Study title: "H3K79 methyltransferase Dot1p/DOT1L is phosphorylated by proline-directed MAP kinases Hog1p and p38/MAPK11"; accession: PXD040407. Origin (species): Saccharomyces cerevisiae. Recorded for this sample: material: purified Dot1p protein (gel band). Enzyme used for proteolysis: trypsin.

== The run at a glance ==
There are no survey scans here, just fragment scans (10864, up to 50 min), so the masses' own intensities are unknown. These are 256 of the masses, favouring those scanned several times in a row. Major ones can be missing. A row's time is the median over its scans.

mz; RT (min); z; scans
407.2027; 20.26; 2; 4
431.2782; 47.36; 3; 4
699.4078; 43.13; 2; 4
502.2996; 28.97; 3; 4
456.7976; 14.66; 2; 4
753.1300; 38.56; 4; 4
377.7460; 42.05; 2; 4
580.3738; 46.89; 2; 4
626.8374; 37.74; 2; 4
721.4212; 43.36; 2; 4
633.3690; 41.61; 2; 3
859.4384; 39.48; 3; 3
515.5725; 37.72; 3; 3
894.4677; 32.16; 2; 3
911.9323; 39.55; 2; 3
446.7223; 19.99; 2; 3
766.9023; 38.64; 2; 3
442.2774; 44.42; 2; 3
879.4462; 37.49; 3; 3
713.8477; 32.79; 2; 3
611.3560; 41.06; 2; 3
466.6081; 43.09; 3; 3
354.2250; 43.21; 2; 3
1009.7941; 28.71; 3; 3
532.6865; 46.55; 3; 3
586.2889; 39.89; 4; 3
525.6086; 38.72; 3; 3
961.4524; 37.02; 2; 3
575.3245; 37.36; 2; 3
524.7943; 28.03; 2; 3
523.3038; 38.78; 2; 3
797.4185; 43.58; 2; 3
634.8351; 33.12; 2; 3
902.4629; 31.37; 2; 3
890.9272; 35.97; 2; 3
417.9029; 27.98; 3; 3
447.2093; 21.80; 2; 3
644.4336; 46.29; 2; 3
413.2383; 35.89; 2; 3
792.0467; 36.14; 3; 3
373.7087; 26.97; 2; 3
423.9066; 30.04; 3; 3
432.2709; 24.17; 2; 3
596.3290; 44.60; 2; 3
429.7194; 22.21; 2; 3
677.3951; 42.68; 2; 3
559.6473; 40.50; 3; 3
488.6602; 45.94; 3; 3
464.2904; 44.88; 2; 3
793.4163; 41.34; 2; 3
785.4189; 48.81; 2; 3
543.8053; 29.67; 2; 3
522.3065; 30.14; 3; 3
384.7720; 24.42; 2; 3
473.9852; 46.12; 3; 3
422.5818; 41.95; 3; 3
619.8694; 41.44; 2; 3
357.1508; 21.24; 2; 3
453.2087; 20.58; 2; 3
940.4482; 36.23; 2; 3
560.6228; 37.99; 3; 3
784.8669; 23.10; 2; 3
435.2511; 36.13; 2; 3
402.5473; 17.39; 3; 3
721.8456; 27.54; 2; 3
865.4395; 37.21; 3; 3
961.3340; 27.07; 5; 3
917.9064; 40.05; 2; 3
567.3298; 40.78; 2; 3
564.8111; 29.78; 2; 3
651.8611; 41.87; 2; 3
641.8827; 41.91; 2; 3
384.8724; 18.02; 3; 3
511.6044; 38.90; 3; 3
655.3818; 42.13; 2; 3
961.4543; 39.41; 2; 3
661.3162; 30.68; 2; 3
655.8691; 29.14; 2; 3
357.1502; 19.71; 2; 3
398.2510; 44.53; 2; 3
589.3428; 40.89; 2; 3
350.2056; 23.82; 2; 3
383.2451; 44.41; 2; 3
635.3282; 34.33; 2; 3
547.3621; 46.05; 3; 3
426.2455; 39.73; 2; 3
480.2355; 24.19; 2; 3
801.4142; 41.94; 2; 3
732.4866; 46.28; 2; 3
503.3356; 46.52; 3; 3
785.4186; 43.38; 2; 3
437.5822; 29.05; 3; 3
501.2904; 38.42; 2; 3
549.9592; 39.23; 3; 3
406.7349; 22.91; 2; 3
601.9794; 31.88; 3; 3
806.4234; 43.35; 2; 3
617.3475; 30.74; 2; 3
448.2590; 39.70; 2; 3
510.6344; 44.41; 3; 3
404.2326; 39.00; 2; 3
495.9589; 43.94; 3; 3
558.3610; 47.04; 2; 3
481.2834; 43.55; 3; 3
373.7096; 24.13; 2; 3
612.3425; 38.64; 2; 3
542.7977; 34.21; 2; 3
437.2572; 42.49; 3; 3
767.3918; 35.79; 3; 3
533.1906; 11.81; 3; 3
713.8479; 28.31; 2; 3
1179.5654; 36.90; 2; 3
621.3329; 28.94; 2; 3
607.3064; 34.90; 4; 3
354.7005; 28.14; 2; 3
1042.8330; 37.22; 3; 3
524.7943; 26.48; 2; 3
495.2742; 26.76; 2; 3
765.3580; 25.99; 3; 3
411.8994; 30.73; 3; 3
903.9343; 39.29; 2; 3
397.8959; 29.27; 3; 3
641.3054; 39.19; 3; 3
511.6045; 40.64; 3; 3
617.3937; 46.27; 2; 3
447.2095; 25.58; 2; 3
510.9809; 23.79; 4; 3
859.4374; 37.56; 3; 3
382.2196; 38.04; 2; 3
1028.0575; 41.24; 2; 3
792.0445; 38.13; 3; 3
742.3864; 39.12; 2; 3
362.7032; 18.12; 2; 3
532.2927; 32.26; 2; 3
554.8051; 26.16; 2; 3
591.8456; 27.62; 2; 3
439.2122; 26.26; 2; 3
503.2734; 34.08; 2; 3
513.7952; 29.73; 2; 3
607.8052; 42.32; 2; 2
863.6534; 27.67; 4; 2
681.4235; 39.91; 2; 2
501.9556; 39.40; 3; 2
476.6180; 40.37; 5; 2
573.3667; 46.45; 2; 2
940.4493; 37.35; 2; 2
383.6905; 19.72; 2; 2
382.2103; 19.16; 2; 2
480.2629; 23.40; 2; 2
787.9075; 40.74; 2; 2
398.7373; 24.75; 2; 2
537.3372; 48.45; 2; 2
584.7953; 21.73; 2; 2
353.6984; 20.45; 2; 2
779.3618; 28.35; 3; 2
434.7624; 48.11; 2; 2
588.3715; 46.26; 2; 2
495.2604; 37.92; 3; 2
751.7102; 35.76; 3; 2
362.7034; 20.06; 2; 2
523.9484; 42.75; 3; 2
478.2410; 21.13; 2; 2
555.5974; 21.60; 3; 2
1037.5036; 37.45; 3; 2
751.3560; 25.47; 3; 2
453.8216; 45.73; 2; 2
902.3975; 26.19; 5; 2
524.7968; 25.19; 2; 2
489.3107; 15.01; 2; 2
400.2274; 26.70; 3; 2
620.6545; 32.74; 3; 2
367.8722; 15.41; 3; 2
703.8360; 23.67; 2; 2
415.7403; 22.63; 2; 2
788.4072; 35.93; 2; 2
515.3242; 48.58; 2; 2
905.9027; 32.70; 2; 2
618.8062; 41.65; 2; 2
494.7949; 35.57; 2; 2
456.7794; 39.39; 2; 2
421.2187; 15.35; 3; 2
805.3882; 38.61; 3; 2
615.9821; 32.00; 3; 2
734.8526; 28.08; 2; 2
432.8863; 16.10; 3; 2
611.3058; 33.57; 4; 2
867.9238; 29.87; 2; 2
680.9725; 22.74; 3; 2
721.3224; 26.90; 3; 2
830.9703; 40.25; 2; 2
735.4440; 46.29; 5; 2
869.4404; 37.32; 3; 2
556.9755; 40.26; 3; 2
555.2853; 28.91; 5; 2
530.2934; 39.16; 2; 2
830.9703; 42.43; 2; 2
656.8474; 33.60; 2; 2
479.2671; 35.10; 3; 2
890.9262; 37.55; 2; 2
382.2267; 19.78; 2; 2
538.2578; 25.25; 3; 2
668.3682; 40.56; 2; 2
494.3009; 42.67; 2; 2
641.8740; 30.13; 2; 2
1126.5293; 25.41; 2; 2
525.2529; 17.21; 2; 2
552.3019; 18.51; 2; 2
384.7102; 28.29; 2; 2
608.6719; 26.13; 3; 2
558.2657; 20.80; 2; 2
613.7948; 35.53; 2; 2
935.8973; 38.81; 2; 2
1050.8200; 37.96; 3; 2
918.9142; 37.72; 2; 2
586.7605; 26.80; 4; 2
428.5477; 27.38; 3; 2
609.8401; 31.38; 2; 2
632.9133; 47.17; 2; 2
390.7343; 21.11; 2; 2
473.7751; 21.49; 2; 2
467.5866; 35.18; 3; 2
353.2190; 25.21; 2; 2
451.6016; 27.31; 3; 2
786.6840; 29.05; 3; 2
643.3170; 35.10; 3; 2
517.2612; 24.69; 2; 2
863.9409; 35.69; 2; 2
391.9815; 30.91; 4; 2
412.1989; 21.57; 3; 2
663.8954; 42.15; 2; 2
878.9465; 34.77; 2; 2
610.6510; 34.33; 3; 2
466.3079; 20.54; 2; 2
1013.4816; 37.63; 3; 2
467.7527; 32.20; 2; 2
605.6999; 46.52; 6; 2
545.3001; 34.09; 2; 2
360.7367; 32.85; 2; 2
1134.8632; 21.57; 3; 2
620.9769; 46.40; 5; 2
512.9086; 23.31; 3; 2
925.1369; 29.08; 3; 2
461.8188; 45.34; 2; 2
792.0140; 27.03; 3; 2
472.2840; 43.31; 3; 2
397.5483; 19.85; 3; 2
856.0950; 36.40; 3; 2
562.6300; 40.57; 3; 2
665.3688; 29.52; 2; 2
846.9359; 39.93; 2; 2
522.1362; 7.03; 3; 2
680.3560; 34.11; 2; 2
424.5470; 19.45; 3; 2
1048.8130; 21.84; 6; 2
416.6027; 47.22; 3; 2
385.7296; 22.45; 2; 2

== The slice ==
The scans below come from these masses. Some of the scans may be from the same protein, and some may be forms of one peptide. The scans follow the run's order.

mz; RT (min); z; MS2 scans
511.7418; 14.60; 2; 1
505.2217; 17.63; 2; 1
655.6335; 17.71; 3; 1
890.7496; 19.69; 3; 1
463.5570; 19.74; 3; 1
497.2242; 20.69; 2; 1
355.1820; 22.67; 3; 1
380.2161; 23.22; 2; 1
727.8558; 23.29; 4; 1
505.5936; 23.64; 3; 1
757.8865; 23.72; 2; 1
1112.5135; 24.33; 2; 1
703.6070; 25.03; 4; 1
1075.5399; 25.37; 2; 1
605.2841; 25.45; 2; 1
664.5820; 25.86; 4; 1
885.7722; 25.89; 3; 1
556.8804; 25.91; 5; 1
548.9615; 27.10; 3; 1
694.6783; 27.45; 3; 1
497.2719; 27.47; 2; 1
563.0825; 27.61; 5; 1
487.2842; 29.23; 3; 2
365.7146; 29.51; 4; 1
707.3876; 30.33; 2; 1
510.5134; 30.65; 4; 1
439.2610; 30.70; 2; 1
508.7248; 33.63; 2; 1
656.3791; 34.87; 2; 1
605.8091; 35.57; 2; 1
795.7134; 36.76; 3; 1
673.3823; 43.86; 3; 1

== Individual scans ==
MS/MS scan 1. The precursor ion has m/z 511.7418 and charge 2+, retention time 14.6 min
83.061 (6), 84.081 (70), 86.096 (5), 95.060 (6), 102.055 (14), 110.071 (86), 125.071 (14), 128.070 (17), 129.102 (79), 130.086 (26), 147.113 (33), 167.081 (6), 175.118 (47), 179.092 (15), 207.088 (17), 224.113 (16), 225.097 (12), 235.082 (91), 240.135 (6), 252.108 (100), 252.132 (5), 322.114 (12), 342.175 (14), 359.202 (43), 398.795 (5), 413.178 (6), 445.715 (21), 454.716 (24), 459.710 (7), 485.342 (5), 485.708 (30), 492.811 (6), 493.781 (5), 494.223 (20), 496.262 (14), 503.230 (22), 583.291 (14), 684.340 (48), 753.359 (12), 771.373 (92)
Matched peaks: {"y1 +R": 175.118, "y3 +PS": 359.202, "y4 +H": 496.262, "y5 +S": 583.291, "y6 +T": 684.340, "y7 +S": 771.373, "y8++ +H": 454.716, "b2 +NH": 252.108, "y3-NH3": 342.175, "y7-H2O": 753.359, "y8-H2O++": 445.715, "b2-NH3": 235.082, "b3-NH3": 322.114, "a2": 224.113, "prec-NH3++": 503.230, "internal HS-H2O": 207.088, "internal HS": 225.097, "internal HSTS": 413.178, "Imm-H": 110.071}
Possible sequences:
1. NHSTSHPSR: 99%
From: E3 ubiquitin-protein ligase RSP5 (RSP5, P39940)

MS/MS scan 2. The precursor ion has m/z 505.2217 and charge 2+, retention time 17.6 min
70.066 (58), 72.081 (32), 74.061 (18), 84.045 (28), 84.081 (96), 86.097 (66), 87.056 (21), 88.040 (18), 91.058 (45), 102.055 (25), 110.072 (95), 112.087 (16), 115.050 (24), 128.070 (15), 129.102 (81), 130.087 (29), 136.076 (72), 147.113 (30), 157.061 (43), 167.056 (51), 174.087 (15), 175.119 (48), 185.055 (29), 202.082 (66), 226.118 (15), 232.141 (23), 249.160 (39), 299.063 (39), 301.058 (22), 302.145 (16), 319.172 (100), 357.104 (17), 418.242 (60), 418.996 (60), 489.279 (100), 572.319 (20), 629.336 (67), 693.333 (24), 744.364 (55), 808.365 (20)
Matched peaks: {"y1 +R": 175.119, "y2 +G": 232.141, "y3 +S": 319.172, "y4 +V": 418.242, "y5 +A": 489.279, "y7 +GM[Oxidation]": 693.333, "y8 +D": 808.365, "b2 +SN": 202.082, "y3-NH3": 302.145, "y6-CH4SO": 572.319, "y7-CH4SO": 629.336, "y8-CH4SO": 744.364, "b2-NH3": 185.055, "b4-NH3": 357.104, "a2": 174.087, "Imm-V": 72.081, "Imm-N": 87.056, "Imm-D": 88.040, "Imm-R-NH3": 112.087}
Possible sequences:
1. SNDGM[Oxidation]AVSGR: 99%
From: E3 ubiquitin-protein ligase RSP5 (RSP5, P39940)

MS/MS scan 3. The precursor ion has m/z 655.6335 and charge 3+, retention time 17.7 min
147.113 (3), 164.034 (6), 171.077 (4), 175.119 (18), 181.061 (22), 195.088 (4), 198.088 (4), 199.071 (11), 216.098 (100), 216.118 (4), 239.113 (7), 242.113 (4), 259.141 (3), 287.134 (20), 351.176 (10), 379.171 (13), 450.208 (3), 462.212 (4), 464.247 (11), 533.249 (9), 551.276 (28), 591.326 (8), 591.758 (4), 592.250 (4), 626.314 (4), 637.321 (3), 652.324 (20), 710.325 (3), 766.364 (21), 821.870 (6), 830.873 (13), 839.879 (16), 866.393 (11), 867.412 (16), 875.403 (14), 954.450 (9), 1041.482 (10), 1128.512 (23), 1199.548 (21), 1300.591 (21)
Matched peaks: {"y1 +R": 175.119, "y4 +STT": 464.247, "y5 +S": 551.276, "y6 +T": 652.324, "y7 +N": 766.364, "y8 +T": 867.412, "y9 +S": 954.450, "y10 +S": 1041.482, "y11 +S": 1128.512, "y13 +TA": 1300.591, "y17++": 839.879, "y18++ +A": 875.403, "b2 +SQ": 216.098, "b3 +A": 287.134, "y14-H2O++": 710.325, "y17-H2O++": 830.873, "y18-H2O++": 866.393, "b2-H2O": 198.088, "b2-NH3": 199.071, "b13-NH3++": 591.758, "a3": 259.141, "internal GH": 195.088, "internal HT": 239.113, "internal PSG": 242.113, "internal PSGH": 379.171}
Possible sequences:
1. SQAPSGHTASSSTNTSSTTR: 99%
From: E3 ubiquitin-protein ligase RSP5 (RSP5, P39940)

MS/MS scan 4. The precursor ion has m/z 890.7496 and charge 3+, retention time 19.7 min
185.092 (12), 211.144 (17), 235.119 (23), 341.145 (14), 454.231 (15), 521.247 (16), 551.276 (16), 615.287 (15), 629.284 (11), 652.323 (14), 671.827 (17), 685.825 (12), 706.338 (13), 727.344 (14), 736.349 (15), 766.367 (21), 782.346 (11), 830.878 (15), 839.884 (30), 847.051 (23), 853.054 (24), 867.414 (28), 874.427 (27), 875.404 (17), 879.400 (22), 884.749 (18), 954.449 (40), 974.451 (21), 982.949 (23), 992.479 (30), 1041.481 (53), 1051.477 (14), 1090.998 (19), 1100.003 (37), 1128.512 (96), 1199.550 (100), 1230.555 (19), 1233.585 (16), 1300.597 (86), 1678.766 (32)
Relative to scan 3, this peptide measures about 705.35 Da heavier. Shared peaks include scan 3's y7, y8, y9, y10, y11, y13, y17++ and y18++. Shifted by that mass: scan 3's b3 to 992.479 (b10 here).
Matched peaks: {"y5": 551.276, "y6 +T": 652.323, "y7 +N": 766.367, "y8 +T": 867.414, "y9 +S": 954.449, "y10 +S": 1041.481, "y10++": 521.247, "y11 +S": 1128.512, "y12 +A": 1199.550, "y13 +T": 1300.597, "y17": 1678.766, "y17++": 839.884, "y18++ +A": 875.404, "y20++ +SQ": 982.949, "y21++ +H": 1051.477, "y22++ +P": 1100.003, "y25++ +SSS": 1230.555, "y26+++ +P": 853.054, "b2 +LP": 211.144, "b10": 992.479, "b13 +PSG": 1233.585, "b14++ +H": 685.825, "b15++ +T": 736.349, "y16-H2O++": 782.346, "y17-H2O++": 830.878, "y22-H2O++": 1090.998, "b5-H2O": 454.231, "b15-H2O++": 727.344, "prec-H2O+++": 884.749, "internal PS": 185.092, "internal PH": 235.119}
Possible sequences:
1. LPSSSPHSQAPSGHTASSSTNTSSTTR: 99%
From: E3 ubiquitin-protein ligase RSP5 (RSP5, P39940)

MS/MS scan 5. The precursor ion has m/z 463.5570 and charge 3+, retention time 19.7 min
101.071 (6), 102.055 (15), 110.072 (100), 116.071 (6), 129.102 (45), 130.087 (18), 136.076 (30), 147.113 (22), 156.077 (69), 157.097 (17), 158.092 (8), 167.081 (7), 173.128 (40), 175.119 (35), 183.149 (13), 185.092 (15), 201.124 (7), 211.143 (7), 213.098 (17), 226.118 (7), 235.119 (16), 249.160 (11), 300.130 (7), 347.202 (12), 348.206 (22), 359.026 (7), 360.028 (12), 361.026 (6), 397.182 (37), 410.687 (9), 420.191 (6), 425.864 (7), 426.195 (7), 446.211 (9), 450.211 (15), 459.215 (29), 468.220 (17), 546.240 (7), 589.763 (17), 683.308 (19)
Compared with scan 4, this peptide measures about 1281.58 Da lighter. Recurring here: that scan's b2. Shifted by that mass, divided by the ion's charge: scan 4's y17 to 397.182 (y4 here), y21++ to 410.687 (y8++ here), y22++ to 459.215 (y9++ here), y25++ to 589.763 (y12++ here), y26+++ to 425.864 (y13+++ here).
Matched peaks: {"y1 +H": 156.077, "y2 +G": 213.098, "y3 +S": 300.130, "y4 +P": 397.182, "y5 +A": 468.220, "y7 +SQ": 683.308, "y8++ +H": 410.687, "y9++ +P": 459.215, "y11++ +SS": 546.240, "y12++ +S": 589.763, "y13+++ +P": 425.864, "b2 +LP": 211.143, "y5-H2O": 450.211, "a2": 183.149, "internal PS-CO": 157.097, "internal PS-H2O": 167.081, "internal PS": 185.092, "internal PH": 235.119, "Imm-Q": 101.071, "Imm-H": 110.072, "y13+++ isotope": 426.195}
Possible sequences:
1. LPSSSPHSQAPSGH: 99%
From: E3 ubiquitin-protein ligase RSP5 (RSP5, P39940)

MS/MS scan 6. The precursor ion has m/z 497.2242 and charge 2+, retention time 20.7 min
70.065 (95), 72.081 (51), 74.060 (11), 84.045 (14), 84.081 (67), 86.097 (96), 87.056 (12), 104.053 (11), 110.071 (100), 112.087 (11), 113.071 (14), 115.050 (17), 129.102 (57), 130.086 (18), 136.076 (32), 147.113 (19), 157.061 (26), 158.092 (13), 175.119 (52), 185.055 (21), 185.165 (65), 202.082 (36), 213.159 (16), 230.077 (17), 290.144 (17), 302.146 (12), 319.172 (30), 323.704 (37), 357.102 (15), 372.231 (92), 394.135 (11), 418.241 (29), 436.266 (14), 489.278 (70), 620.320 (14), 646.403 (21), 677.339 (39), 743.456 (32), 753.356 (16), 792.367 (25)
Relative to scan 2, this peptide measures about 16.00 Da lighter. Recurring here: that scan's b2, y1, y3, y4 and y5. Shifted by that mass: that scan's y7 to 677.339, y8 to 792.367.
Matched peaks: {"y1 +R": 175.119, "y3 +SG": 319.172, "y4 +V": 418.241, "y5 +A": 489.278, "y6 +M": 620.320, "y7 +G": 677.339, "y8 +D": 792.367, "b2 +SN": 202.082, "y1-NH3": 158.092, "y3-NH3": 302.146, "b2-NH3": 185.055, "b4-NH3": 357.102, "Imm-V": 72.081, "Imm-N": 87.056, "Imm-M": 104.053, "Imm-R-NH3": 112.087}
Possible sequences:
1. SNDGMAVSGR: 99%
From: E3 ubiquitin-protein ligase RSP5 (RSP5, P39940)

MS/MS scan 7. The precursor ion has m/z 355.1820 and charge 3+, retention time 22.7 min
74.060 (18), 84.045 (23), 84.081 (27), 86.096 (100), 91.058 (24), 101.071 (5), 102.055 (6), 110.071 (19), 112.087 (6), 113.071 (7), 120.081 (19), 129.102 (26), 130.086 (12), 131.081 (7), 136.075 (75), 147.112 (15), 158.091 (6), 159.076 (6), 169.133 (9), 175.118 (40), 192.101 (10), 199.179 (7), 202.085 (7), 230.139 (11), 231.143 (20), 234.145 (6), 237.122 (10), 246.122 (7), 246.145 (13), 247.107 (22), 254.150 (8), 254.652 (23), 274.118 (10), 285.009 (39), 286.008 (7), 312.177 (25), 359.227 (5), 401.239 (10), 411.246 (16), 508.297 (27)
Matched peaks: {"y1 +R": 175.118, "y2 +H": 312.177, "y3 +V": 411.246, "y4 +P": 508.297, "y4++": 254.652, "y1-NH3": 158.091, "b2-H2O": 274.118, "a1": 101.071, "Imm-T": 74.060, "Imm-Q-NH3": 84.045, "Imm-H": 110.071, "Imm-R-NH3": 112.087, "Imm-Y": 136.075}
Possible sequences:
1. QYYTPVHR: 99%
From: Lysophospholipase NTE1 (NTE1, Q04958)

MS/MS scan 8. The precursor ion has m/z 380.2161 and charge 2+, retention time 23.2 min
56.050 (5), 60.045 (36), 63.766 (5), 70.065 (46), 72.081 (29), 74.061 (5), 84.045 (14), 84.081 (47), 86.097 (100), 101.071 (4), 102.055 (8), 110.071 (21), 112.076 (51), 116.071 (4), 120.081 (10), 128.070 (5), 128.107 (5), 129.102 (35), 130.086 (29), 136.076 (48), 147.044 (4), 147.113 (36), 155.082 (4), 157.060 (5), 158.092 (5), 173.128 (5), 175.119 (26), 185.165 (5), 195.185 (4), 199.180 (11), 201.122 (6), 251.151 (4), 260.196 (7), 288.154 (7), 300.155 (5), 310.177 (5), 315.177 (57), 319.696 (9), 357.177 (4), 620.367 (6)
Matched peaks: {"y1 +K": 147.113, "y6": 620.367, "y1-H2O": 129.102, "y1-NH3": 130.086, "a1": 112.076, "internal SI-CO": 173.128, "internal SI": 201.122, "internal SSI": 288.154, "Imm-S": 60.045, "Imm-P": 70.065, "Imm-V": 72.081, "Imm-K-NH3": 84.081, "Imm-L/I": 86.097}
Possible sequences:
1. [Acetyl]-PSSISVK: 35%
2. another sequence or form: 65%
From: E3 ubiquitin-protein ligase RSP5 (RSP5, P39940), if the peptide is right

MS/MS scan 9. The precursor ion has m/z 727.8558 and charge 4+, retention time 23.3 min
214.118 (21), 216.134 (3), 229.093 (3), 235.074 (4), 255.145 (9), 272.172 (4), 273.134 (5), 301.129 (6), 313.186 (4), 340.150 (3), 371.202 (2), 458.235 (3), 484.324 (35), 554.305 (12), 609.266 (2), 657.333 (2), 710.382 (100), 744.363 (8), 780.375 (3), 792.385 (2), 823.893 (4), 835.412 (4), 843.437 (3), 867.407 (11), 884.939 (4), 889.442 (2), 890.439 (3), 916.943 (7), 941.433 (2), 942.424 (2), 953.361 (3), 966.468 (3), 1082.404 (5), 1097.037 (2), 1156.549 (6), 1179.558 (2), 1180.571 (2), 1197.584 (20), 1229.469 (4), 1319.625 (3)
Matched peaks: {"y3 +SHK": 371.202, "y4 +S": 458.235, "y6 +AQ": 657.333, "y7 +S": 744.363, "y8 +V": 843.437, "y11 +PEQ": 1197.584, "y14++ +M[Oxidation]SK": 780.375, "y15++ +S": 823.893, "y16++ +S": 867.407, "y17++ +V": 916.943, "y18++ +V": 966.468, "b2 +VN": 214.118, "b3 +V": 313.186, "y16-CH4SO++": 835.412, "y17-CH4SO++": 884.939}
Possible sequences:
1. VNVTTNSSSSVVSSM[Oxidation]SKPEQVSAQSSHK: 99%
From: Lysophospholipase NTE1 (NTE1, Q04958)

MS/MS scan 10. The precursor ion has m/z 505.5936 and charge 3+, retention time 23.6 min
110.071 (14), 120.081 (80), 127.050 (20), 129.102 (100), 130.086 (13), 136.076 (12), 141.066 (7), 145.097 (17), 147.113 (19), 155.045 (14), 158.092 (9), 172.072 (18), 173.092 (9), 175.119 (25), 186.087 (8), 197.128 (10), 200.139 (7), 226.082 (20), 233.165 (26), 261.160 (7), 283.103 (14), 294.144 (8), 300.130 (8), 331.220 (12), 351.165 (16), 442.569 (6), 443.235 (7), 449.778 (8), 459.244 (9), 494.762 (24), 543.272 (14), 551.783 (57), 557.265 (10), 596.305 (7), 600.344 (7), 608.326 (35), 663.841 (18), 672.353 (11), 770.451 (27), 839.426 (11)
Matched peaks: {"y1 +R": 175.119, "y2 +R": 331.220, "y7++": 459.244, "y8++ +A": 494.762, "y9++ +N": 551.783, "y10++ +L": 608.326, "y11++ +Q": 672.353, "b2 +GN": 172.072, "b3 +Q": 300.130, "y1-NH3": 158.092, "y3-NH3": 443.235, "y9-NH3++": 543.272, "y11-NH3++": 663.841, "b2-NH3": 155.045, "b3-NH3": 283.103}
Possible sequences:
1. GNQLNANTELERR: 99%
From: E3 ubiquitin-protein ligase RSP5 (RSP5, P39940)

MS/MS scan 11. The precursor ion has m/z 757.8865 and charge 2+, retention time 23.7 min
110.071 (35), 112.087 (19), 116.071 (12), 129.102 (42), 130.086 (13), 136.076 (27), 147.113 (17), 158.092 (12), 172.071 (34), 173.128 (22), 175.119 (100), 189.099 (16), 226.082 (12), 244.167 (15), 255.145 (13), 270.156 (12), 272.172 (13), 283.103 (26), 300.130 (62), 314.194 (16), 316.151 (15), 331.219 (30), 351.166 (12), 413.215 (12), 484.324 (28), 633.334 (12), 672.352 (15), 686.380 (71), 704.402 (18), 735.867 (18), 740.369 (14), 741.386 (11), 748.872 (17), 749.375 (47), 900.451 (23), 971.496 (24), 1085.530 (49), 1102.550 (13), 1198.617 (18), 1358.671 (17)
Same neutral mass as scan 10, at another charge and at about the same time. Shared peaks include scan 10's b2, b3, y1, y2 and y11++.
Matched peaks: {"y1 +R": 175.119, "y2 +R": 331.219, "y9": 1102.550, "y11++ +QL": 672.352, "b2 +GN": 172.071, "b3 +Q": 300.130, "b4 +L": 413.215, "y1-NH3": 158.092, "y2-NH3": 314.194, "y7-NH3": 900.451, "y8-NH3": 971.496, "y9-NH3": 1085.530, "y10-NH3": 1198.617, "b3-NH3": 283.103, "prec-H2O++": 748.872, "prec-NH3++": 749.375, "Imm-R-NH3": 112.087}
Possible sequences:
1. GNQLNANTELERR: 90%
From: E3 ubiquitin-protein ligase RSP5 (RSP5, P39940)

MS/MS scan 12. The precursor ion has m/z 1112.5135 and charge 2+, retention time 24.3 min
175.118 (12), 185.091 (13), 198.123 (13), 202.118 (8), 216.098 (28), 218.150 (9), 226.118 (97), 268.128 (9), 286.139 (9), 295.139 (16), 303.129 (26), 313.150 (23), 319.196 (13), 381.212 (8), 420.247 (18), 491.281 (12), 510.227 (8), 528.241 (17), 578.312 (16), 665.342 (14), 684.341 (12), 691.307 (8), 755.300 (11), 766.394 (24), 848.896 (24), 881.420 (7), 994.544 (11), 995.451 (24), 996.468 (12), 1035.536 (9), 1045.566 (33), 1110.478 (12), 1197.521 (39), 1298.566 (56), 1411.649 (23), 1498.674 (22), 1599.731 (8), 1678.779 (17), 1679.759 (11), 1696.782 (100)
Matched peaks: {"y2 +AK": 218.150, "y3 +T": 319.196, "y4 +T": 420.247, "y5 +A": 491.281, "y6 +S": 578.312, "y7 +S": 665.342, "y8 +T": 766.394, "y9 +D": 881.420, "y11 +DN": 1110.478, "y12 +S": 1197.521, "y13 +T": 1298.566, "y14 +L": 1411.649, "y15 +S": 1498.674, "y16 +T": 1599.731, "y17 +P": 1696.782, "y17++": 848.896, "b2 +TN": 216.098, "b3 +S": 303.129, "b5 +PQ": 528.241, "y17-H2O": 1678.779, "y17-NH3": 1679.759, "b5-H2O": 510.227, "internal SP": 185.091, "internal PQ-CO": 198.123, "internal PQ": 226.118, "internal PTS-H2O": 268.128, "internal PTS": 286.139, "internal SPQ-H2O": 295.139, "internal SPQ": 313.150}
Possible sequences:
1. TNSPQPTSLTSDNDTSSATTAK: 75%
2. another sequence or form: 25%

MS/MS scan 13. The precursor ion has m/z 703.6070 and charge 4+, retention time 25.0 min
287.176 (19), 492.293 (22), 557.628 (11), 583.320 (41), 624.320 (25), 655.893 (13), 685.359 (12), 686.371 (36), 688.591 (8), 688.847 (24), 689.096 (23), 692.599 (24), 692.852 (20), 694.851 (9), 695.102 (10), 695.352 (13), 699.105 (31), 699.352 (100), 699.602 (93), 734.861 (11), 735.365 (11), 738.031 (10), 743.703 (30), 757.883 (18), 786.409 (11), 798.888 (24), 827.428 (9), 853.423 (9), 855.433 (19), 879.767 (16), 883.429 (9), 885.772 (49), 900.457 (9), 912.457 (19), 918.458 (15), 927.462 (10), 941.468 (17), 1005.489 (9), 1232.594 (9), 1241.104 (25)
Matched peaks: {"y4++": 287.176, "y13++": 757.883, "y14+++ +R": 557.628, "y15++ +E": 900.457, "y16+++ +A": 624.320, "y19+++ +QTE": 743.703, "y22+++ +TLD": 853.423, "y23+++ +P": 885.772, "b5": 583.320, "b8 +QTE": 941.468, "b13++": 734.861, "b14++ +Q": 798.888, "b15++ +L": 855.433, "b16++ +N": 912.457, "b22++": 1241.104, "b23+++ +R": 879.767, "y5-NH3": 685.359, "y6-NH3": 786.409, "y14-NH3++": 827.428, "y16-NH3++": 927.462, "b22-NH3++": 1232.594, "prec-H2O++++": 699.105, "prec-NH3++++": 699.352, "prec-NH3++++ isotope": 699.602, "b13++ isotope": 735.365}
Possible sequences:
1. RPTLDQTEAERGNQLNANTELERR: 99%
From: E3 ubiquitin-protein ligase RSP5 (RSP5, P39940)

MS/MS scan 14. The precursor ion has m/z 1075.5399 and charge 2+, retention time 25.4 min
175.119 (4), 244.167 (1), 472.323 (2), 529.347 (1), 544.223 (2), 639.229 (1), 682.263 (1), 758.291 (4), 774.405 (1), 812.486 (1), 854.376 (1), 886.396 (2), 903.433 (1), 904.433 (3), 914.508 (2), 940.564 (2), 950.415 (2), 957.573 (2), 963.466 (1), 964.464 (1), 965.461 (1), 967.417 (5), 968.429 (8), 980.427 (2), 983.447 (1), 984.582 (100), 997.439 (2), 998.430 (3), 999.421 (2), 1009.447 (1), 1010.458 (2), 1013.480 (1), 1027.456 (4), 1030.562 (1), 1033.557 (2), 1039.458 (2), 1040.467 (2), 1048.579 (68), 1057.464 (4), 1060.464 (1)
Matched peaks: none made
Possible sequences: no confident match

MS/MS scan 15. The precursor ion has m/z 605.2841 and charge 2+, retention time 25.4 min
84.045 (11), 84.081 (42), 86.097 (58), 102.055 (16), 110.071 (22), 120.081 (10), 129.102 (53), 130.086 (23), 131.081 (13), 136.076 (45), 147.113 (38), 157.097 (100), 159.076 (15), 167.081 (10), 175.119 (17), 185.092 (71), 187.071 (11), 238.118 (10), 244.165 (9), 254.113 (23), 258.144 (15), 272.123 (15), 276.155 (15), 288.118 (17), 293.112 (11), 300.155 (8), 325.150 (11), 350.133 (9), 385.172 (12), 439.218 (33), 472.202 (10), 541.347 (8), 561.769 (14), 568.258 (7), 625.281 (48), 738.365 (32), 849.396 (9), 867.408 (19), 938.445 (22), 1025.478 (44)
Matched peaks: {"y1 +K": 147.113, "y2 +E": 276.155, "y3 +Y": 439.218, "y4 +E": 568.258, "y5 +G": 625.281, "y6 +I": 738.365, "y7 +E": 867.408, "y8 +A": 938.445, "y9 +S": 1025.478, "y10++ +P": 561.769, "b2 +SP": 185.092, "b3 +S": 272.123, "b5 +AE": 472.202, "y1-H2O": 129.102, "y1-NH3": 130.086, "y2-H2O": 258.144, "y7-H2O": 849.396, "b2-H2O": 167.081, "b3-H2O": 254.113, "b4-H2O": 325.150, "a2": 157.097, "internal SA-CO": 131.081, "internal SA": 159.076, "internal GE": 187.071, "internal SAE": 288.118, "internal EY": 293.112, "internal EIG": 300.155, "internal GEY": 350.133, "internal PSAE": 385.172, "Imm-E-H2O": 84.045, "Imm-K-NH3": 84.081, "Imm-L/I": 86.097, "Imm-E": 102.055, "Imm-Y": 136.076}
Possible sequences:
1. SPSAEIGEYEK: 99%
From: Lysophospholipase NTE1 (NTE1, Q04958)

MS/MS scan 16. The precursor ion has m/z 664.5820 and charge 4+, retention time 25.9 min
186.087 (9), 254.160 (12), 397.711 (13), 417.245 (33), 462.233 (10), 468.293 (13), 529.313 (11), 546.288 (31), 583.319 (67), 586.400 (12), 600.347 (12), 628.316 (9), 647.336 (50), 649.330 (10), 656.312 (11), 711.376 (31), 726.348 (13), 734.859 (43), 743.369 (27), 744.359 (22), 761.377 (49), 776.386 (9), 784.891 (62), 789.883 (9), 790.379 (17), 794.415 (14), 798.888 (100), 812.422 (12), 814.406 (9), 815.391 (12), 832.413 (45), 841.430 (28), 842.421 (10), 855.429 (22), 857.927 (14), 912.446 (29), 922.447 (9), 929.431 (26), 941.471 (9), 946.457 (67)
Compared with scan 13, this peptide measures about 156.10 Da lighter. Shared peaks include that scan's b5, b8, b13++, b14++, b15++ and b16++.
Matched peaks: {"y3 +LER": 417.245, "y4 +E": 546.288, "y5 +T": 647.336, "y6 +N": 761.377, "y7 +A": 832.413, "y8 +N": 946.457, "y15++": 857.927, "y16++ +E": 922.447, "b2 +RP": 254.160, "b4 +TL": 468.293, "b5 +D": 583.319, "b6 +Q": 711.376, "b7 +T": 812.422, "b8 +E": 941.471, "b11++ +AER": 649.330, "b13++ +GN": 734.859, "b14++ +Q": 798.888, "b15++ +L": 855.429, "b16++ +N": 912.446, "y6-H2O": 743.369, "y6-NH3": 744.359, "y7-H2O": 814.406, "y7-NH3": 815.391, "y8-NH3": 929.431, "b7-H2O": 794.415, "b7-H2O++": 397.711, "b8-H2O++": 462.233, "b13-NH3++": 726.348, "b14-H2O++": 789.883, "b14-NH3++": 790.379, "internal NA": 186.087}
Possible sequences:
1. RPTLDQTEAERGNQLNANTELER: 99%
From: E3 ubiquitin-protein ligase RSP5 (RSP5, P39940)

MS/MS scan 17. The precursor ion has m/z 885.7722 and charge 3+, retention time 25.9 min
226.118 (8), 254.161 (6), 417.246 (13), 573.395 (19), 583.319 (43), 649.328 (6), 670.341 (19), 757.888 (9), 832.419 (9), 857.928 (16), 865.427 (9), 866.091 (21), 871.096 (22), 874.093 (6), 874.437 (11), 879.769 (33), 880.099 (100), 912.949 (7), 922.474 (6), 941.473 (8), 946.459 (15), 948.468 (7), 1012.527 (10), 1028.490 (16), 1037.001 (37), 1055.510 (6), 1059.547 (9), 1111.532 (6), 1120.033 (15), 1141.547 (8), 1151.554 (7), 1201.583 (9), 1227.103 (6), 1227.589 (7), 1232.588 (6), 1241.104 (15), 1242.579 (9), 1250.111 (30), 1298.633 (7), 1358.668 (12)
The same neutral mass as scan 16, at another charge and at about the same time. The peaks in common include scan 16's b2, b5, b8, b11++, y3, y7, y8 and y15++.
Matched peaks: {"y3 +LER": 417.246, "y7": 832.419, "y8 +N": 946.459, "y9 +L": 1059.547, "y12 +GNQ": 1358.668, "y13++ +R": 757.888, "y15++ +AE": 857.928, "y18++ +QTE": 1037.001, "y21++ +TLD": 1201.583, "y22++ +P": 1250.111, "b2 +RP": 254.161, "b5 +TLD": 583.319, "b8 +QTE": 941.473, "b10 +AE": 1141.547, "b11++ +R": 649.328, "b19++": 1055.510, "b20++ +E": 1120.033, "b22++ +LE": 1241.104, "y18-NH3++": 1028.490, "b20-NH3++": 1111.532, "b22-NH3++": 1232.588, "prec-H2O+++": 879.769, "prec-NH3+++": 880.099}
Possible sequences:
1. RPTLDQTEAERGNQLNANTELER: 99%
From: E3 ubiquitin-protein ligase RSP5 (RSP5, P39940)

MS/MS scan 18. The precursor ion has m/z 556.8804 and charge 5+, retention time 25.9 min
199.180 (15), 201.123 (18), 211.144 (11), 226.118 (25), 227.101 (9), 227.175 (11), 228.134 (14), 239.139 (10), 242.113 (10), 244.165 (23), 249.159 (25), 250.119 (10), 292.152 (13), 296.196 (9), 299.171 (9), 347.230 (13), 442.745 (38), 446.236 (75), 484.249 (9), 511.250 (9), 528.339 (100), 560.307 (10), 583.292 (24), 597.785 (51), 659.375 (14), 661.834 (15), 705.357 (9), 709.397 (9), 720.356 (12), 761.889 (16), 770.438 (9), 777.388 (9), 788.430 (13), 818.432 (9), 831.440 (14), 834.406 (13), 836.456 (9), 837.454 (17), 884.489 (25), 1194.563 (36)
Matched peaks: {"y4": 446.236, "y5 +H": 583.292, "y5++": 292.152, "y6 +H": 720.356, "y10": 1194.563, "y10++": 597.785, "y11++ +K": 661.834, "y13++ +SL": 761.889, "y14++ +L": 818.432, "b3 +IAN": 299.171, "b5 +AN": 484.249}
Possible sequences:
1. IANANANTSSNSLSLKPEFTHHPSSR: 90%
From: Lysophospholipase NTE1 (NTE1, Q04958)

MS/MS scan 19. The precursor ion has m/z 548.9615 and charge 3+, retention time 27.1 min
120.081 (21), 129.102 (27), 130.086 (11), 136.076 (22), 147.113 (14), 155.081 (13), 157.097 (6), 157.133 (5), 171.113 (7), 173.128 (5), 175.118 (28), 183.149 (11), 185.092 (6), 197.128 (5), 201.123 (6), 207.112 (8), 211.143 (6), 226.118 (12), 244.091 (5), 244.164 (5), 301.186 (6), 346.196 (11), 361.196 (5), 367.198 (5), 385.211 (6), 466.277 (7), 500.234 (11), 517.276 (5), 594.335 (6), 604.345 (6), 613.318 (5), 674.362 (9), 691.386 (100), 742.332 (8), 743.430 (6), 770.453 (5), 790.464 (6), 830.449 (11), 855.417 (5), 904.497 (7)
Matched peaks: {"y1 +R": 175.118, "y3 +YK": 466.277, "y4 +Q": 594.335, "y5 +P": 691.386, "y5++": 346.196, "y6 +V": 790.464, "y7 +N": 904.497, "b2 +LP": 211.143, "b4 +SS": 385.211, "b6 +LD": 613.318, "b8 +QN": 855.417, "b4-H2O": 367.198, "a2": 183.149, "internal PS-CO": 157.097, "internal SL-CO": 173.128, "internal PS": 185.092, "internal VP": 197.128, "internal SL": 201.123, "internal PQ": 226.118, "internal DQ": 244.091, "internal PSSLD": 500.234, "internal PQYK": 517.276, "Imm-Y": 136.076}
Possible sequences:
1. LPSSLDQNVPQYKR: 99%
From: E3 ubiquitin-protein ligase RSP5 (RSP5, P39940)

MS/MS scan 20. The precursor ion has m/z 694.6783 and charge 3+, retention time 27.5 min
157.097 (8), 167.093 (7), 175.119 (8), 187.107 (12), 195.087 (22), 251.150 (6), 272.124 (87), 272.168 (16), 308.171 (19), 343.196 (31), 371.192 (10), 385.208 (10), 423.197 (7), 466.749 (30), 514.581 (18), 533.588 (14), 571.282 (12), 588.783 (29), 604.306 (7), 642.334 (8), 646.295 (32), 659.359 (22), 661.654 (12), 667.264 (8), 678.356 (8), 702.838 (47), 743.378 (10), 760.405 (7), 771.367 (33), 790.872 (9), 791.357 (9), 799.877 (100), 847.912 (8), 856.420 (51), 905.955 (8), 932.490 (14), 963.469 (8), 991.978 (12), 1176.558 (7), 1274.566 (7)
Matched peaks: {"y1 +R": 175.119, "y2 +P": 272.168, "y6": 659.359, "y7 +T": 760.405, "y9 +TA": 932.490, "y9++": 466.749, "y11 +ED": 1176.558, "y11++": 588.783, "y12++ +D": 646.295, "y13++ +L": 702.838, "y14++ +H": 771.367, "y15++ +G": 799.877, "y16++ +L": 856.420, "y17++ +V": 905.955, "y17+++": 604.306, "y18++ +D": 963.469, "y19++ +G": 991.978, "y19+++": 661.654, "b2 +VG": 157.097, "b3 +D": 272.124, "b4 +V": 371.192, "b7 +LGH": 678.356, "y6-NH3": 642.334, "y7-NH3": 743.378, "y12-NH3": 1274.566, "y15-H2O++": 790.872, "y16-NH3++": 847.912, "a4": 343.196, "internal GH-CO": 167.093, "internal GH": 195.087, "internal HL": 251.150, "internal LGH": 308.171, "internal GDVL": 385.208, "internal GHLD": 423.197}
Possible sequences:
1. VGDVLGHLDEDTATSSGRPR: 99%
From: E3 ubiquitin-protein ligase RSP5 (RSP5, P39940)

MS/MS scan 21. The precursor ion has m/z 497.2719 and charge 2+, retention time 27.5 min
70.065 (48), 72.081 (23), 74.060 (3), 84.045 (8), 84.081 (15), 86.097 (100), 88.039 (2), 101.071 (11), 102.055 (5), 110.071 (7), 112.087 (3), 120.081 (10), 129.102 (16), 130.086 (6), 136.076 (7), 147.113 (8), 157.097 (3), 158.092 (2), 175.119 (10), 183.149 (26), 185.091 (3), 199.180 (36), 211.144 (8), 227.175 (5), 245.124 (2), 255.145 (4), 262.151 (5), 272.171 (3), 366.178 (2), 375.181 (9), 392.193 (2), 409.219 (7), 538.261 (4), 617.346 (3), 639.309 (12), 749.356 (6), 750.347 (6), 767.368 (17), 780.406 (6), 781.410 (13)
Matched peaks: {"y1 +R": 175.119, "y2 +S": 262.151, "y3 +F": 409.219, "y4 +E": 538.261, "y5 +T": 639.309, "y6 +Q": 767.368, "b2 +LI": 227.175, "y1-NH3": 158.092, "y2-NH3": 245.124, "y3-NH3": 392.193, "y6-H2O": 749.356, "y6-NH3": 750.347, "y6-H2O++": 375.181, "a2": 199.180, "Imm-T": 74.060, "Imm-E-H2O": 84.045, "Imm-L/I": 86.097, "Imm-Q": 101.071, "Imm-E": 102.055, "Imm-R-NH3": 112.087, "Imm-F": 120.081}
Possible sequences:
1. LIQTEFSR: 99%
From: Lysophospholipase NTE1 (NTE1, Q04958)

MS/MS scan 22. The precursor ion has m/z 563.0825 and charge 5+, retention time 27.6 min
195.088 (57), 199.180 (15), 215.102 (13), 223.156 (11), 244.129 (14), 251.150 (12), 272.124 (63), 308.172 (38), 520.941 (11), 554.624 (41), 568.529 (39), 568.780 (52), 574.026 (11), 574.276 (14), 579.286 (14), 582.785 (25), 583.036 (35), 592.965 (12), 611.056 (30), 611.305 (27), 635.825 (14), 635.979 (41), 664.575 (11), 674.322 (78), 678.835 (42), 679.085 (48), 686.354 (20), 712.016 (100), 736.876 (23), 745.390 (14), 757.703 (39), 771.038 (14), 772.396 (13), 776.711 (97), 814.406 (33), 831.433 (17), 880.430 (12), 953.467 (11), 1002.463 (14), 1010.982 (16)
Relative to scan 20, the neutral mass is about 729.36 Da heavier. Shared peaks include that scan's b3. Moved by the same mass, divided by the ion's charge: scan 20's y9++ to 831.433 (y15++ here), y11++ to 953.467 (y17++ here), y12++ to 1010.982 (y18++ here).
Matched peaks: {"y13++": 745.390, "y14+++ +A": 520.941, "y15++ +T": 831.433, "y15+++": 554.624, "y16+++ +D": 592.965, "y17++ +E": 953.467, "y17+++": 635.979, "y18++ +D": 1010.982, "y18+++": 674.322, "y19+++ +L": 712.016, "y20+++ +H": 757.703, "y21+++ +G": 776.711, "y22+++ +L": 814.406, "b3 +VGD": 272.124, "y12-NH3++": 686.354, "y13-NH3++": 736.876, "y14-NH3++": 772.396, "y16-NH3++": 880.430, "y18-NH3++": 1002.463, "a3": 244.129, "internal GH": 195.088, "internal DV": 215.102, "internal HL-CO": 223.156, "internal HL": 251.150, "internal LGH": 308.172}
Possible sequences:
1. VGDVLGHLDEDTATSSGRPREETITR: 90%
From: E3 ubiquitin-protein ligase RSP5 (RSP5, P39940)

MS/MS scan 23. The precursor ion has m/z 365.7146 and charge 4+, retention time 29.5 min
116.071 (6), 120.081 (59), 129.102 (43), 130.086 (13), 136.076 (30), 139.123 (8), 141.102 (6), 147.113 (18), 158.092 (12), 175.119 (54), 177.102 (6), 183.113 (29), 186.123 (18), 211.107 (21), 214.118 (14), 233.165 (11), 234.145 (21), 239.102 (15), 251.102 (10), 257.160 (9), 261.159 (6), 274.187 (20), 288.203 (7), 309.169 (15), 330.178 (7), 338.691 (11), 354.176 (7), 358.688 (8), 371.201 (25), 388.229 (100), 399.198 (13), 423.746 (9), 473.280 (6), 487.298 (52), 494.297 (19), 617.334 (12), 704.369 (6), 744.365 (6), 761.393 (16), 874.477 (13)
Matched peaks: {"y1 +R": 175.119, "y2 +V": 274.187, "y3 +N": 388.229, "y4 +V": 487.298, "b2++ +KK": 129.102, "b6": 704.369, "b8 +LG": 874.477, "y1-NH3": 158.092, "y2-NH3": 257.160, "y3-NH3": 371.201, "internal VN-CO": 186.123, "internal VN": 214.118, "internal FL-CO": 233.165, "internal FL": 261.159, "Imm-F": 120.081}
Possible sequences:
1. KKDQGFLGVVNVR: 98%
From: E3 ubiquitin-protein ligase RSP5 (RSP5, P39940)

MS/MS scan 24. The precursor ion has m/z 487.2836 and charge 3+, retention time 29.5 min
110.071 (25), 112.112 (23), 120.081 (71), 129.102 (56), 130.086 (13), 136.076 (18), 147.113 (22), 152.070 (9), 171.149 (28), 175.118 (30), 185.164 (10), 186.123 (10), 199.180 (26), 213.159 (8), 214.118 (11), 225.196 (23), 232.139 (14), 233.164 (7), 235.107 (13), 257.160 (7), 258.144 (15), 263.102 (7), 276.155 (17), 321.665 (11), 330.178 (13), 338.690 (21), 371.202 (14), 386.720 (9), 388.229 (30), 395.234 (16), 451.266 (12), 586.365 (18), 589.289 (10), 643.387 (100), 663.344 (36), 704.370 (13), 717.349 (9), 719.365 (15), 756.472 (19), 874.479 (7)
Same neutral mass as scan 23, at another charge and at about the same time. Shared peaks include that scan's b2++, b6, b8, y1 and y3.
Matched peaks: {"y1 +R": 175.118, "y3 +NV": 388.229, "y5 +VV": 586.365, "y6 +G": 643.387, "y7 +L": 756.472, "b2++ +KK": 129.102, "b6": 704.370, "b8 +LG": 874.479, "y2-NH3": 257.160, "y3-NH3": 371.202, "internal VN-CO": 186.123, "internal VN": 214.118, "Imm-F": 120.081}
Possible sequences:
1. KKDQGFLGVVNVR: 99%
From: E3 ubiquitin-protein ligase RSP5 (RSP5, P39940)

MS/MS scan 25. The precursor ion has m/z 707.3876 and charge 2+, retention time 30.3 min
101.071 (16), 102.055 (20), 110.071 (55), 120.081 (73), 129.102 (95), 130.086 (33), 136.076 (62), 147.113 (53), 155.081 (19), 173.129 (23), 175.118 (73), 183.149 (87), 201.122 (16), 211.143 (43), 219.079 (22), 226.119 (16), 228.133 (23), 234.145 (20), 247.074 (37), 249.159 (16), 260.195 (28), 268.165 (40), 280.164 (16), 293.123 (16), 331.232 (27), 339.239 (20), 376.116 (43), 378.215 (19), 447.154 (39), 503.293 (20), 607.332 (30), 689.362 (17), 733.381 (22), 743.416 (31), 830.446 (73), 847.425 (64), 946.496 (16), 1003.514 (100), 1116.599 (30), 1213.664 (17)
Matched peaks: {"y1 +R": 175.118, "y4 +SIQ": 503.293, "y6 +TE": 733.381, "y7 +N": 847.425, "y8 +V": 946.496, "y9 +G": 1003.514, "y10 +L": 1116.599, "y11++ +P": 607.332, "b2 +IS": 201.122, "b3-H2O": 280.164, "a2": 173.129, "internal PLG": 268.165, "Imm-Q": 101.071, "Imm-E": 102.055}
Possible sequences:
1. ISPLGVNTESIQR: 99%
From: Chromatin modification-related protein EAF1 (EAF1, Q06337)

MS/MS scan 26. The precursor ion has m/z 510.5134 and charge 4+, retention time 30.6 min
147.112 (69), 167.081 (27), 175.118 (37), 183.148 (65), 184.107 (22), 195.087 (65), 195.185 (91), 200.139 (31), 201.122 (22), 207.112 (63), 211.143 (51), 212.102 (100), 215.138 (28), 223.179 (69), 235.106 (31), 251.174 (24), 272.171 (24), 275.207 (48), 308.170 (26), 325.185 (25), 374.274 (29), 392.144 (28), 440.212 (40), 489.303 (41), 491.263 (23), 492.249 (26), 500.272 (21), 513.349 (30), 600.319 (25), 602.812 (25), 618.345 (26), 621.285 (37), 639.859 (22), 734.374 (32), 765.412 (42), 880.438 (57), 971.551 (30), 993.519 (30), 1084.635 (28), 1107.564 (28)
Matched peaks: {"y1 +K": 147.112, "y2 +K": 275.207, "y3 +V": 374.274, "y4 +D": 489.303, "y5 +E": 618.345, "y6 +F": 765.412, "y7 +D": 880.438, "y8 +L": 993.519, "y9 +N": 1107.564, "y10++ +P": 602.812, "b2 +AY": 235.106, "b4 +KE": 492.249, "b5 +E": 621.285, "b6 +L": 734.374, "a2": 207.112, "internal PNL": 325.185, "internal DFE": 392.144, "internal PNLD": 440.212, "internal KEEL": 500.272}
Possible sequences:
1. AYKEELTPNLDFEDVKK: 99%
From: Lysophospholipase NTE1 (NTE1, Q04958)

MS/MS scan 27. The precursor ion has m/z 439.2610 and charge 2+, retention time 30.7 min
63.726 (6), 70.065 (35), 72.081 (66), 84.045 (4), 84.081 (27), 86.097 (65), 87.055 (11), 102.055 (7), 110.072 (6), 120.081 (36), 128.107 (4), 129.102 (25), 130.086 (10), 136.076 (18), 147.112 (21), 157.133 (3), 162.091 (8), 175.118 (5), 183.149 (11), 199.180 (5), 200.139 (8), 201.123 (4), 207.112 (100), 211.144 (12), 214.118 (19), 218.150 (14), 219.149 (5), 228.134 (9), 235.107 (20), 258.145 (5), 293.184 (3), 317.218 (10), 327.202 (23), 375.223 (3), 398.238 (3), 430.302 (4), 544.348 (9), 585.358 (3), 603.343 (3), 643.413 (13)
Matched peaks: {"y1 +K": 147.112, "y2 +A": 218.150, "y3 +V": 317.218, "y4 +I": 430.302, "y5 +N": 544.348, "y6 +V": 643.413, "b2 +SF": 235.107, "y1-H2O": 129.102, "y1-NH3": 130.086, "y2-H2O": 200.139, "y2-NH3": 201.123, "a2": 207.112, "internal VN": 214.118, "internal NI": 228.134, "internal VNI": 327.202, "internal NIVA": 398.238, "Imm-V": 72.081, "Imm-K-NH3": 84.081, "Imm-L/I": 86.097, "Imm-N": 87.055, "Imm-F": 120.081}
Possible sequences:
1. SFVNIVAK: 99%
From: Lysophospholipase NTE1 (NTE1, Q04958)

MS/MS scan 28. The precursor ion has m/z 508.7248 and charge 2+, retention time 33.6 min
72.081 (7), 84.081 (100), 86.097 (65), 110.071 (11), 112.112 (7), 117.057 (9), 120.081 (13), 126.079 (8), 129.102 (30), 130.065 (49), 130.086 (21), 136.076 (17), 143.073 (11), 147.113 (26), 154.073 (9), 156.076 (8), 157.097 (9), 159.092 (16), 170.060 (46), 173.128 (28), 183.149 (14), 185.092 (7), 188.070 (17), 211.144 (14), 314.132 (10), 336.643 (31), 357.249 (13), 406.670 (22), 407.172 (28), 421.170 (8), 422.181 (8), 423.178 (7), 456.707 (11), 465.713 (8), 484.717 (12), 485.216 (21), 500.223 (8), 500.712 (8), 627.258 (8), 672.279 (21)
Matched peaks: none made
Possible sequences: unknown

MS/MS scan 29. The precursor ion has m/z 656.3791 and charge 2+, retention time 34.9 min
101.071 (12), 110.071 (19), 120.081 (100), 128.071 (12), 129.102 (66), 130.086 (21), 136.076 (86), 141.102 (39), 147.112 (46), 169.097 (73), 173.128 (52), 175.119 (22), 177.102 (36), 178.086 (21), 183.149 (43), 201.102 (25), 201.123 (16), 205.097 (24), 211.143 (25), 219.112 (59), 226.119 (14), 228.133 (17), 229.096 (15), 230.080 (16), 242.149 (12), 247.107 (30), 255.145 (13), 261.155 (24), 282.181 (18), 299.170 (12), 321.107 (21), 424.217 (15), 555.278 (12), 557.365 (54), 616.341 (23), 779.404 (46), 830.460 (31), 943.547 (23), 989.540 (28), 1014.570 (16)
Matched peaks: {"y1 +K": 147.112, "y5": 557.365, "y8 +TGD": 830.460, "y9 +L": 943.547, "b2 +TV": 201.123, "y1-H2O": 129.102, "y1-NH3": 130.086, "a2": 173.128, "internal PAL": 282.181, "internal PALTGD": 555.278}
Possible sequences:
1. TVPALTGDPLSIK: 99%
From: Lysophospholipase NTE1 (NTE1, Q04958)

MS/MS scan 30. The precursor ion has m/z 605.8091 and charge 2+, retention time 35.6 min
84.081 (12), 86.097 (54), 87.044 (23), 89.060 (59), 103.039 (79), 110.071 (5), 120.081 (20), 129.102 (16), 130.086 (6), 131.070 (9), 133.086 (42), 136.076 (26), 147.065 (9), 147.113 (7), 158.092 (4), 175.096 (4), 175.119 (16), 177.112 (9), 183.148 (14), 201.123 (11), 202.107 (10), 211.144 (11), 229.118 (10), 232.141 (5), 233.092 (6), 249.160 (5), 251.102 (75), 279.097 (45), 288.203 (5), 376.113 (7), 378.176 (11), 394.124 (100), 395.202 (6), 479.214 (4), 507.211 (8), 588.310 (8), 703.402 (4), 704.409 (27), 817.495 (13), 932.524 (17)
Matched peaks: {"y1 +R": 175.119, "y2 +G": 232.141, "y3 +Y": 395.202, "y6 +VPI": 704.409, "y7 +L": 817.495, "y8 +D": 932.524, "b2 +DY": 279.097, "b3 +D": 394.124, "b4 +L": 507.211, "y1-NH3": 158.092, "y3-NH3": 378.176, "y5-NH3": 588.310, "b3-H2O": 376.113, "a2": 251.102, "a4": 479.214, "internal PI-CO": 183.148, "internal DL-CO": 201.123, "internal PI": 211.144, "internal DL": 229.118, "Imm-L/I": 86.097, "Imm-Y": 136.076}
Possible sequences:
1. DYDLVPIYGR: 99%
From: Lysophospholipase NTE1 (NTE1, Q04958)

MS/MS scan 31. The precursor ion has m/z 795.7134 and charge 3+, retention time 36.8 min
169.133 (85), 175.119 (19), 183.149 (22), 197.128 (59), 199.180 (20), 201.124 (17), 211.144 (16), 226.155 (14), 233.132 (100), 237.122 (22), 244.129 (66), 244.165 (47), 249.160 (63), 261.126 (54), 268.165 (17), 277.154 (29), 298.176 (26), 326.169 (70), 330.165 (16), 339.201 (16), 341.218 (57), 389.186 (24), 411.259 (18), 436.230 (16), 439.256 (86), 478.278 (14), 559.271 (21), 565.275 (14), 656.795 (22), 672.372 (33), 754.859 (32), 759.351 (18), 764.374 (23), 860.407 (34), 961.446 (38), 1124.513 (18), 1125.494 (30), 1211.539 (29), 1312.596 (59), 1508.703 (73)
Matched peaks: {"y1 +R": 175.119, "y3 +FN": 436.230, "y4 +E": 565.275, "y6 +GH": 759.351, "y7 +T": 860.407, "y8 +T": 961.446, "y9 +Y": 1124.513, "y10 +S": 1211.539, "y11 +T": 1312.596, "y11++": 656.795, "y13 +PV": 1508.703, "y13++": 754.859, "b2 +M[Oxidation]L": 261.126, "b2-CH4SO": 197.128, "b3-CH4SO": 298.176, "a2": 233.132, "internal LTD": 330.165}
Possible sequences:
1. M[Oxidation]LTDLTWPVTSYTTGHEFNR: 99%
From: Lysophospholipase NTE1 (NTE1, Q04958)

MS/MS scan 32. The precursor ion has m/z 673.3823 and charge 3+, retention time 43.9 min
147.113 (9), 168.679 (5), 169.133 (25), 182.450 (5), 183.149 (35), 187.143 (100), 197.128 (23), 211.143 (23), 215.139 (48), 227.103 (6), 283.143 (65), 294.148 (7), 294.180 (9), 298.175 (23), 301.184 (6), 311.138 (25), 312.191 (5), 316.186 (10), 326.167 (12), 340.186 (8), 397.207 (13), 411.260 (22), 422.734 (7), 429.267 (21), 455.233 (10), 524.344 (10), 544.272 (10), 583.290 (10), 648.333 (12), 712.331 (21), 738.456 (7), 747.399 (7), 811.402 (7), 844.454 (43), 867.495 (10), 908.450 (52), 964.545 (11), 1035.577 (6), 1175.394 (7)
Matched peaks: {"y1 +K": 147.113, "y2 +M[Oxidation]": 294.148, "y5 +AFA": 583.290, "y6 +E": 712.331, "y7 +V": 811.402, "y8 +P": 908.450, "b2 +TI": 215.139, "b3 +T": 316.186, "b4 +I": 429.267, "y3-CH4SO": 301.184, "y6-CH4SO": 648.333, "y7-CH4SO": 747.399, "y8-CH4SO": 844.454, "b2-H2O": 197.128, "b3-H2O": 298.175, "b4-H2O": 411.260, "b5-H2O": 524.344, "a2": 187.143, "internal LP-CO": 183.149, "internal LP": 211.143, "internal PIT-H2O": 294.180, "internal PIT": 312.191, "internal PVEA": 397.207, "internal PVEAF": 544.272}
Possible sequences:
1. TITILPITSGLPVEAFAM[Oxidation]K: 99%
From: Lysophospholipase NTE1 (NTE1, Q04958)

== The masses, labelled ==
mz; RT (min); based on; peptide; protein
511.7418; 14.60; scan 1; NHSTSHPSR; RSP5
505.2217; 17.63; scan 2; SNDGM[Oxidation]AVSGR; RSP5
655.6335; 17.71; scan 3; SQAPSGHTASSSTNTSSTTR; RSP5
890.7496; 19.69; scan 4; LPSSSPHSQAPSGHTASSSTNTSSTTR; RSP5
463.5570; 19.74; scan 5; LPSSSPHSQAPSGH; RSP5
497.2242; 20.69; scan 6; SNDGMAVSGR; RSP5
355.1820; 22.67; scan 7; QYYTPVHR; NTE1
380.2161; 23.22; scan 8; [Acetyl]-PSSISVK (only a guess); RSP5, if the peptide is right
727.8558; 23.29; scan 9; VNVTTNSSSSVVSSM[Oxidation]SKPEQVSAQSSHK; NTE1
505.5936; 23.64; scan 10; GNQLNANTELERR; RSP5
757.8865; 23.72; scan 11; GNQLNANTELERR; RSP5
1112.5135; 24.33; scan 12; TNSPQPTSLTSDNDTSSATTAK (uncertain); -
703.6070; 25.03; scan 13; RPTLDQTEAERGNQLNANTELERR; RSP5
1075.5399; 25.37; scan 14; unknown; -
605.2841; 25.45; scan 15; SPSAEIGEYEK; NTE1
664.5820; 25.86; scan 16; RPTLDQTEAERGNQLNANTELER; RSP5
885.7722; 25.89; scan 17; RPTLDQTEAERGNQLNANTELER; RSP5
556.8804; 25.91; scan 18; IANANANTSSNSLSLKPEFTHHPSSR; NTE1
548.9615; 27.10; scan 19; LPSSLDQNVPQYKR; RSP5
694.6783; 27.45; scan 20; VGDVLGHLDEDTATSSGRPR; RSP5
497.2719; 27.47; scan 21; LIQTEFSR; NTE1
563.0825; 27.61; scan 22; VGDVLGHLDEDTATSSGRPREETITR; RSP5
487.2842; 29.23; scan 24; KKDQGFLGVVNVR; RSP5
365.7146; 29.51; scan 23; KKDQGFLGVVNVR; RSP5
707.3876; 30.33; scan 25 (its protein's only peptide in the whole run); ISPLGVNTESIQR; EAF1 (rests on one peptide)
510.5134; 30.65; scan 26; AYKEELTPNLDFEDVKK; NTE1
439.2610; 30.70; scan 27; SFVNIVAK; NTE1
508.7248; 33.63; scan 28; unknown; -
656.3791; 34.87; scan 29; TVPALTGDPLSIK; NTE1
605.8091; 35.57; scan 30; DYDLVPIYGR; NTE1
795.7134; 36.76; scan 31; M[Oxidation]LTDLTWPVTSYTTGHEFNR; NTE1
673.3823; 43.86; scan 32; TITILPITSGLPVEAFAM[Oxidation]K; NTE1

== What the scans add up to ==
- Scans 1, 2, 3, 4, 5, 6, 10, 11, 13, 16, 17, 19, 20, 22, 23 and 24: 12 peptides of E3 ubiquitin-protein ligase RSP5 (RSP5, P39940). These scans cover residues 78-116, 121-130, 138-164, 175-183, 259-282 and 420-433 of its 809 residues. Scan 8 may belong here too.
- Scans 7, 9, 15, 18, 21, 26, 27, 29, 30, 31 and 32: 11 peptides of Lysophospholipase NTE1 (NTE1, Q04958). These scans cover residues 535-560, 797-813, 848-875, 906-913, 1080-1092, 1127-1145, 1227-1237, 1309-1316, 1347-1354, 1418-1427 and 1441-1460 of its 1679 residues.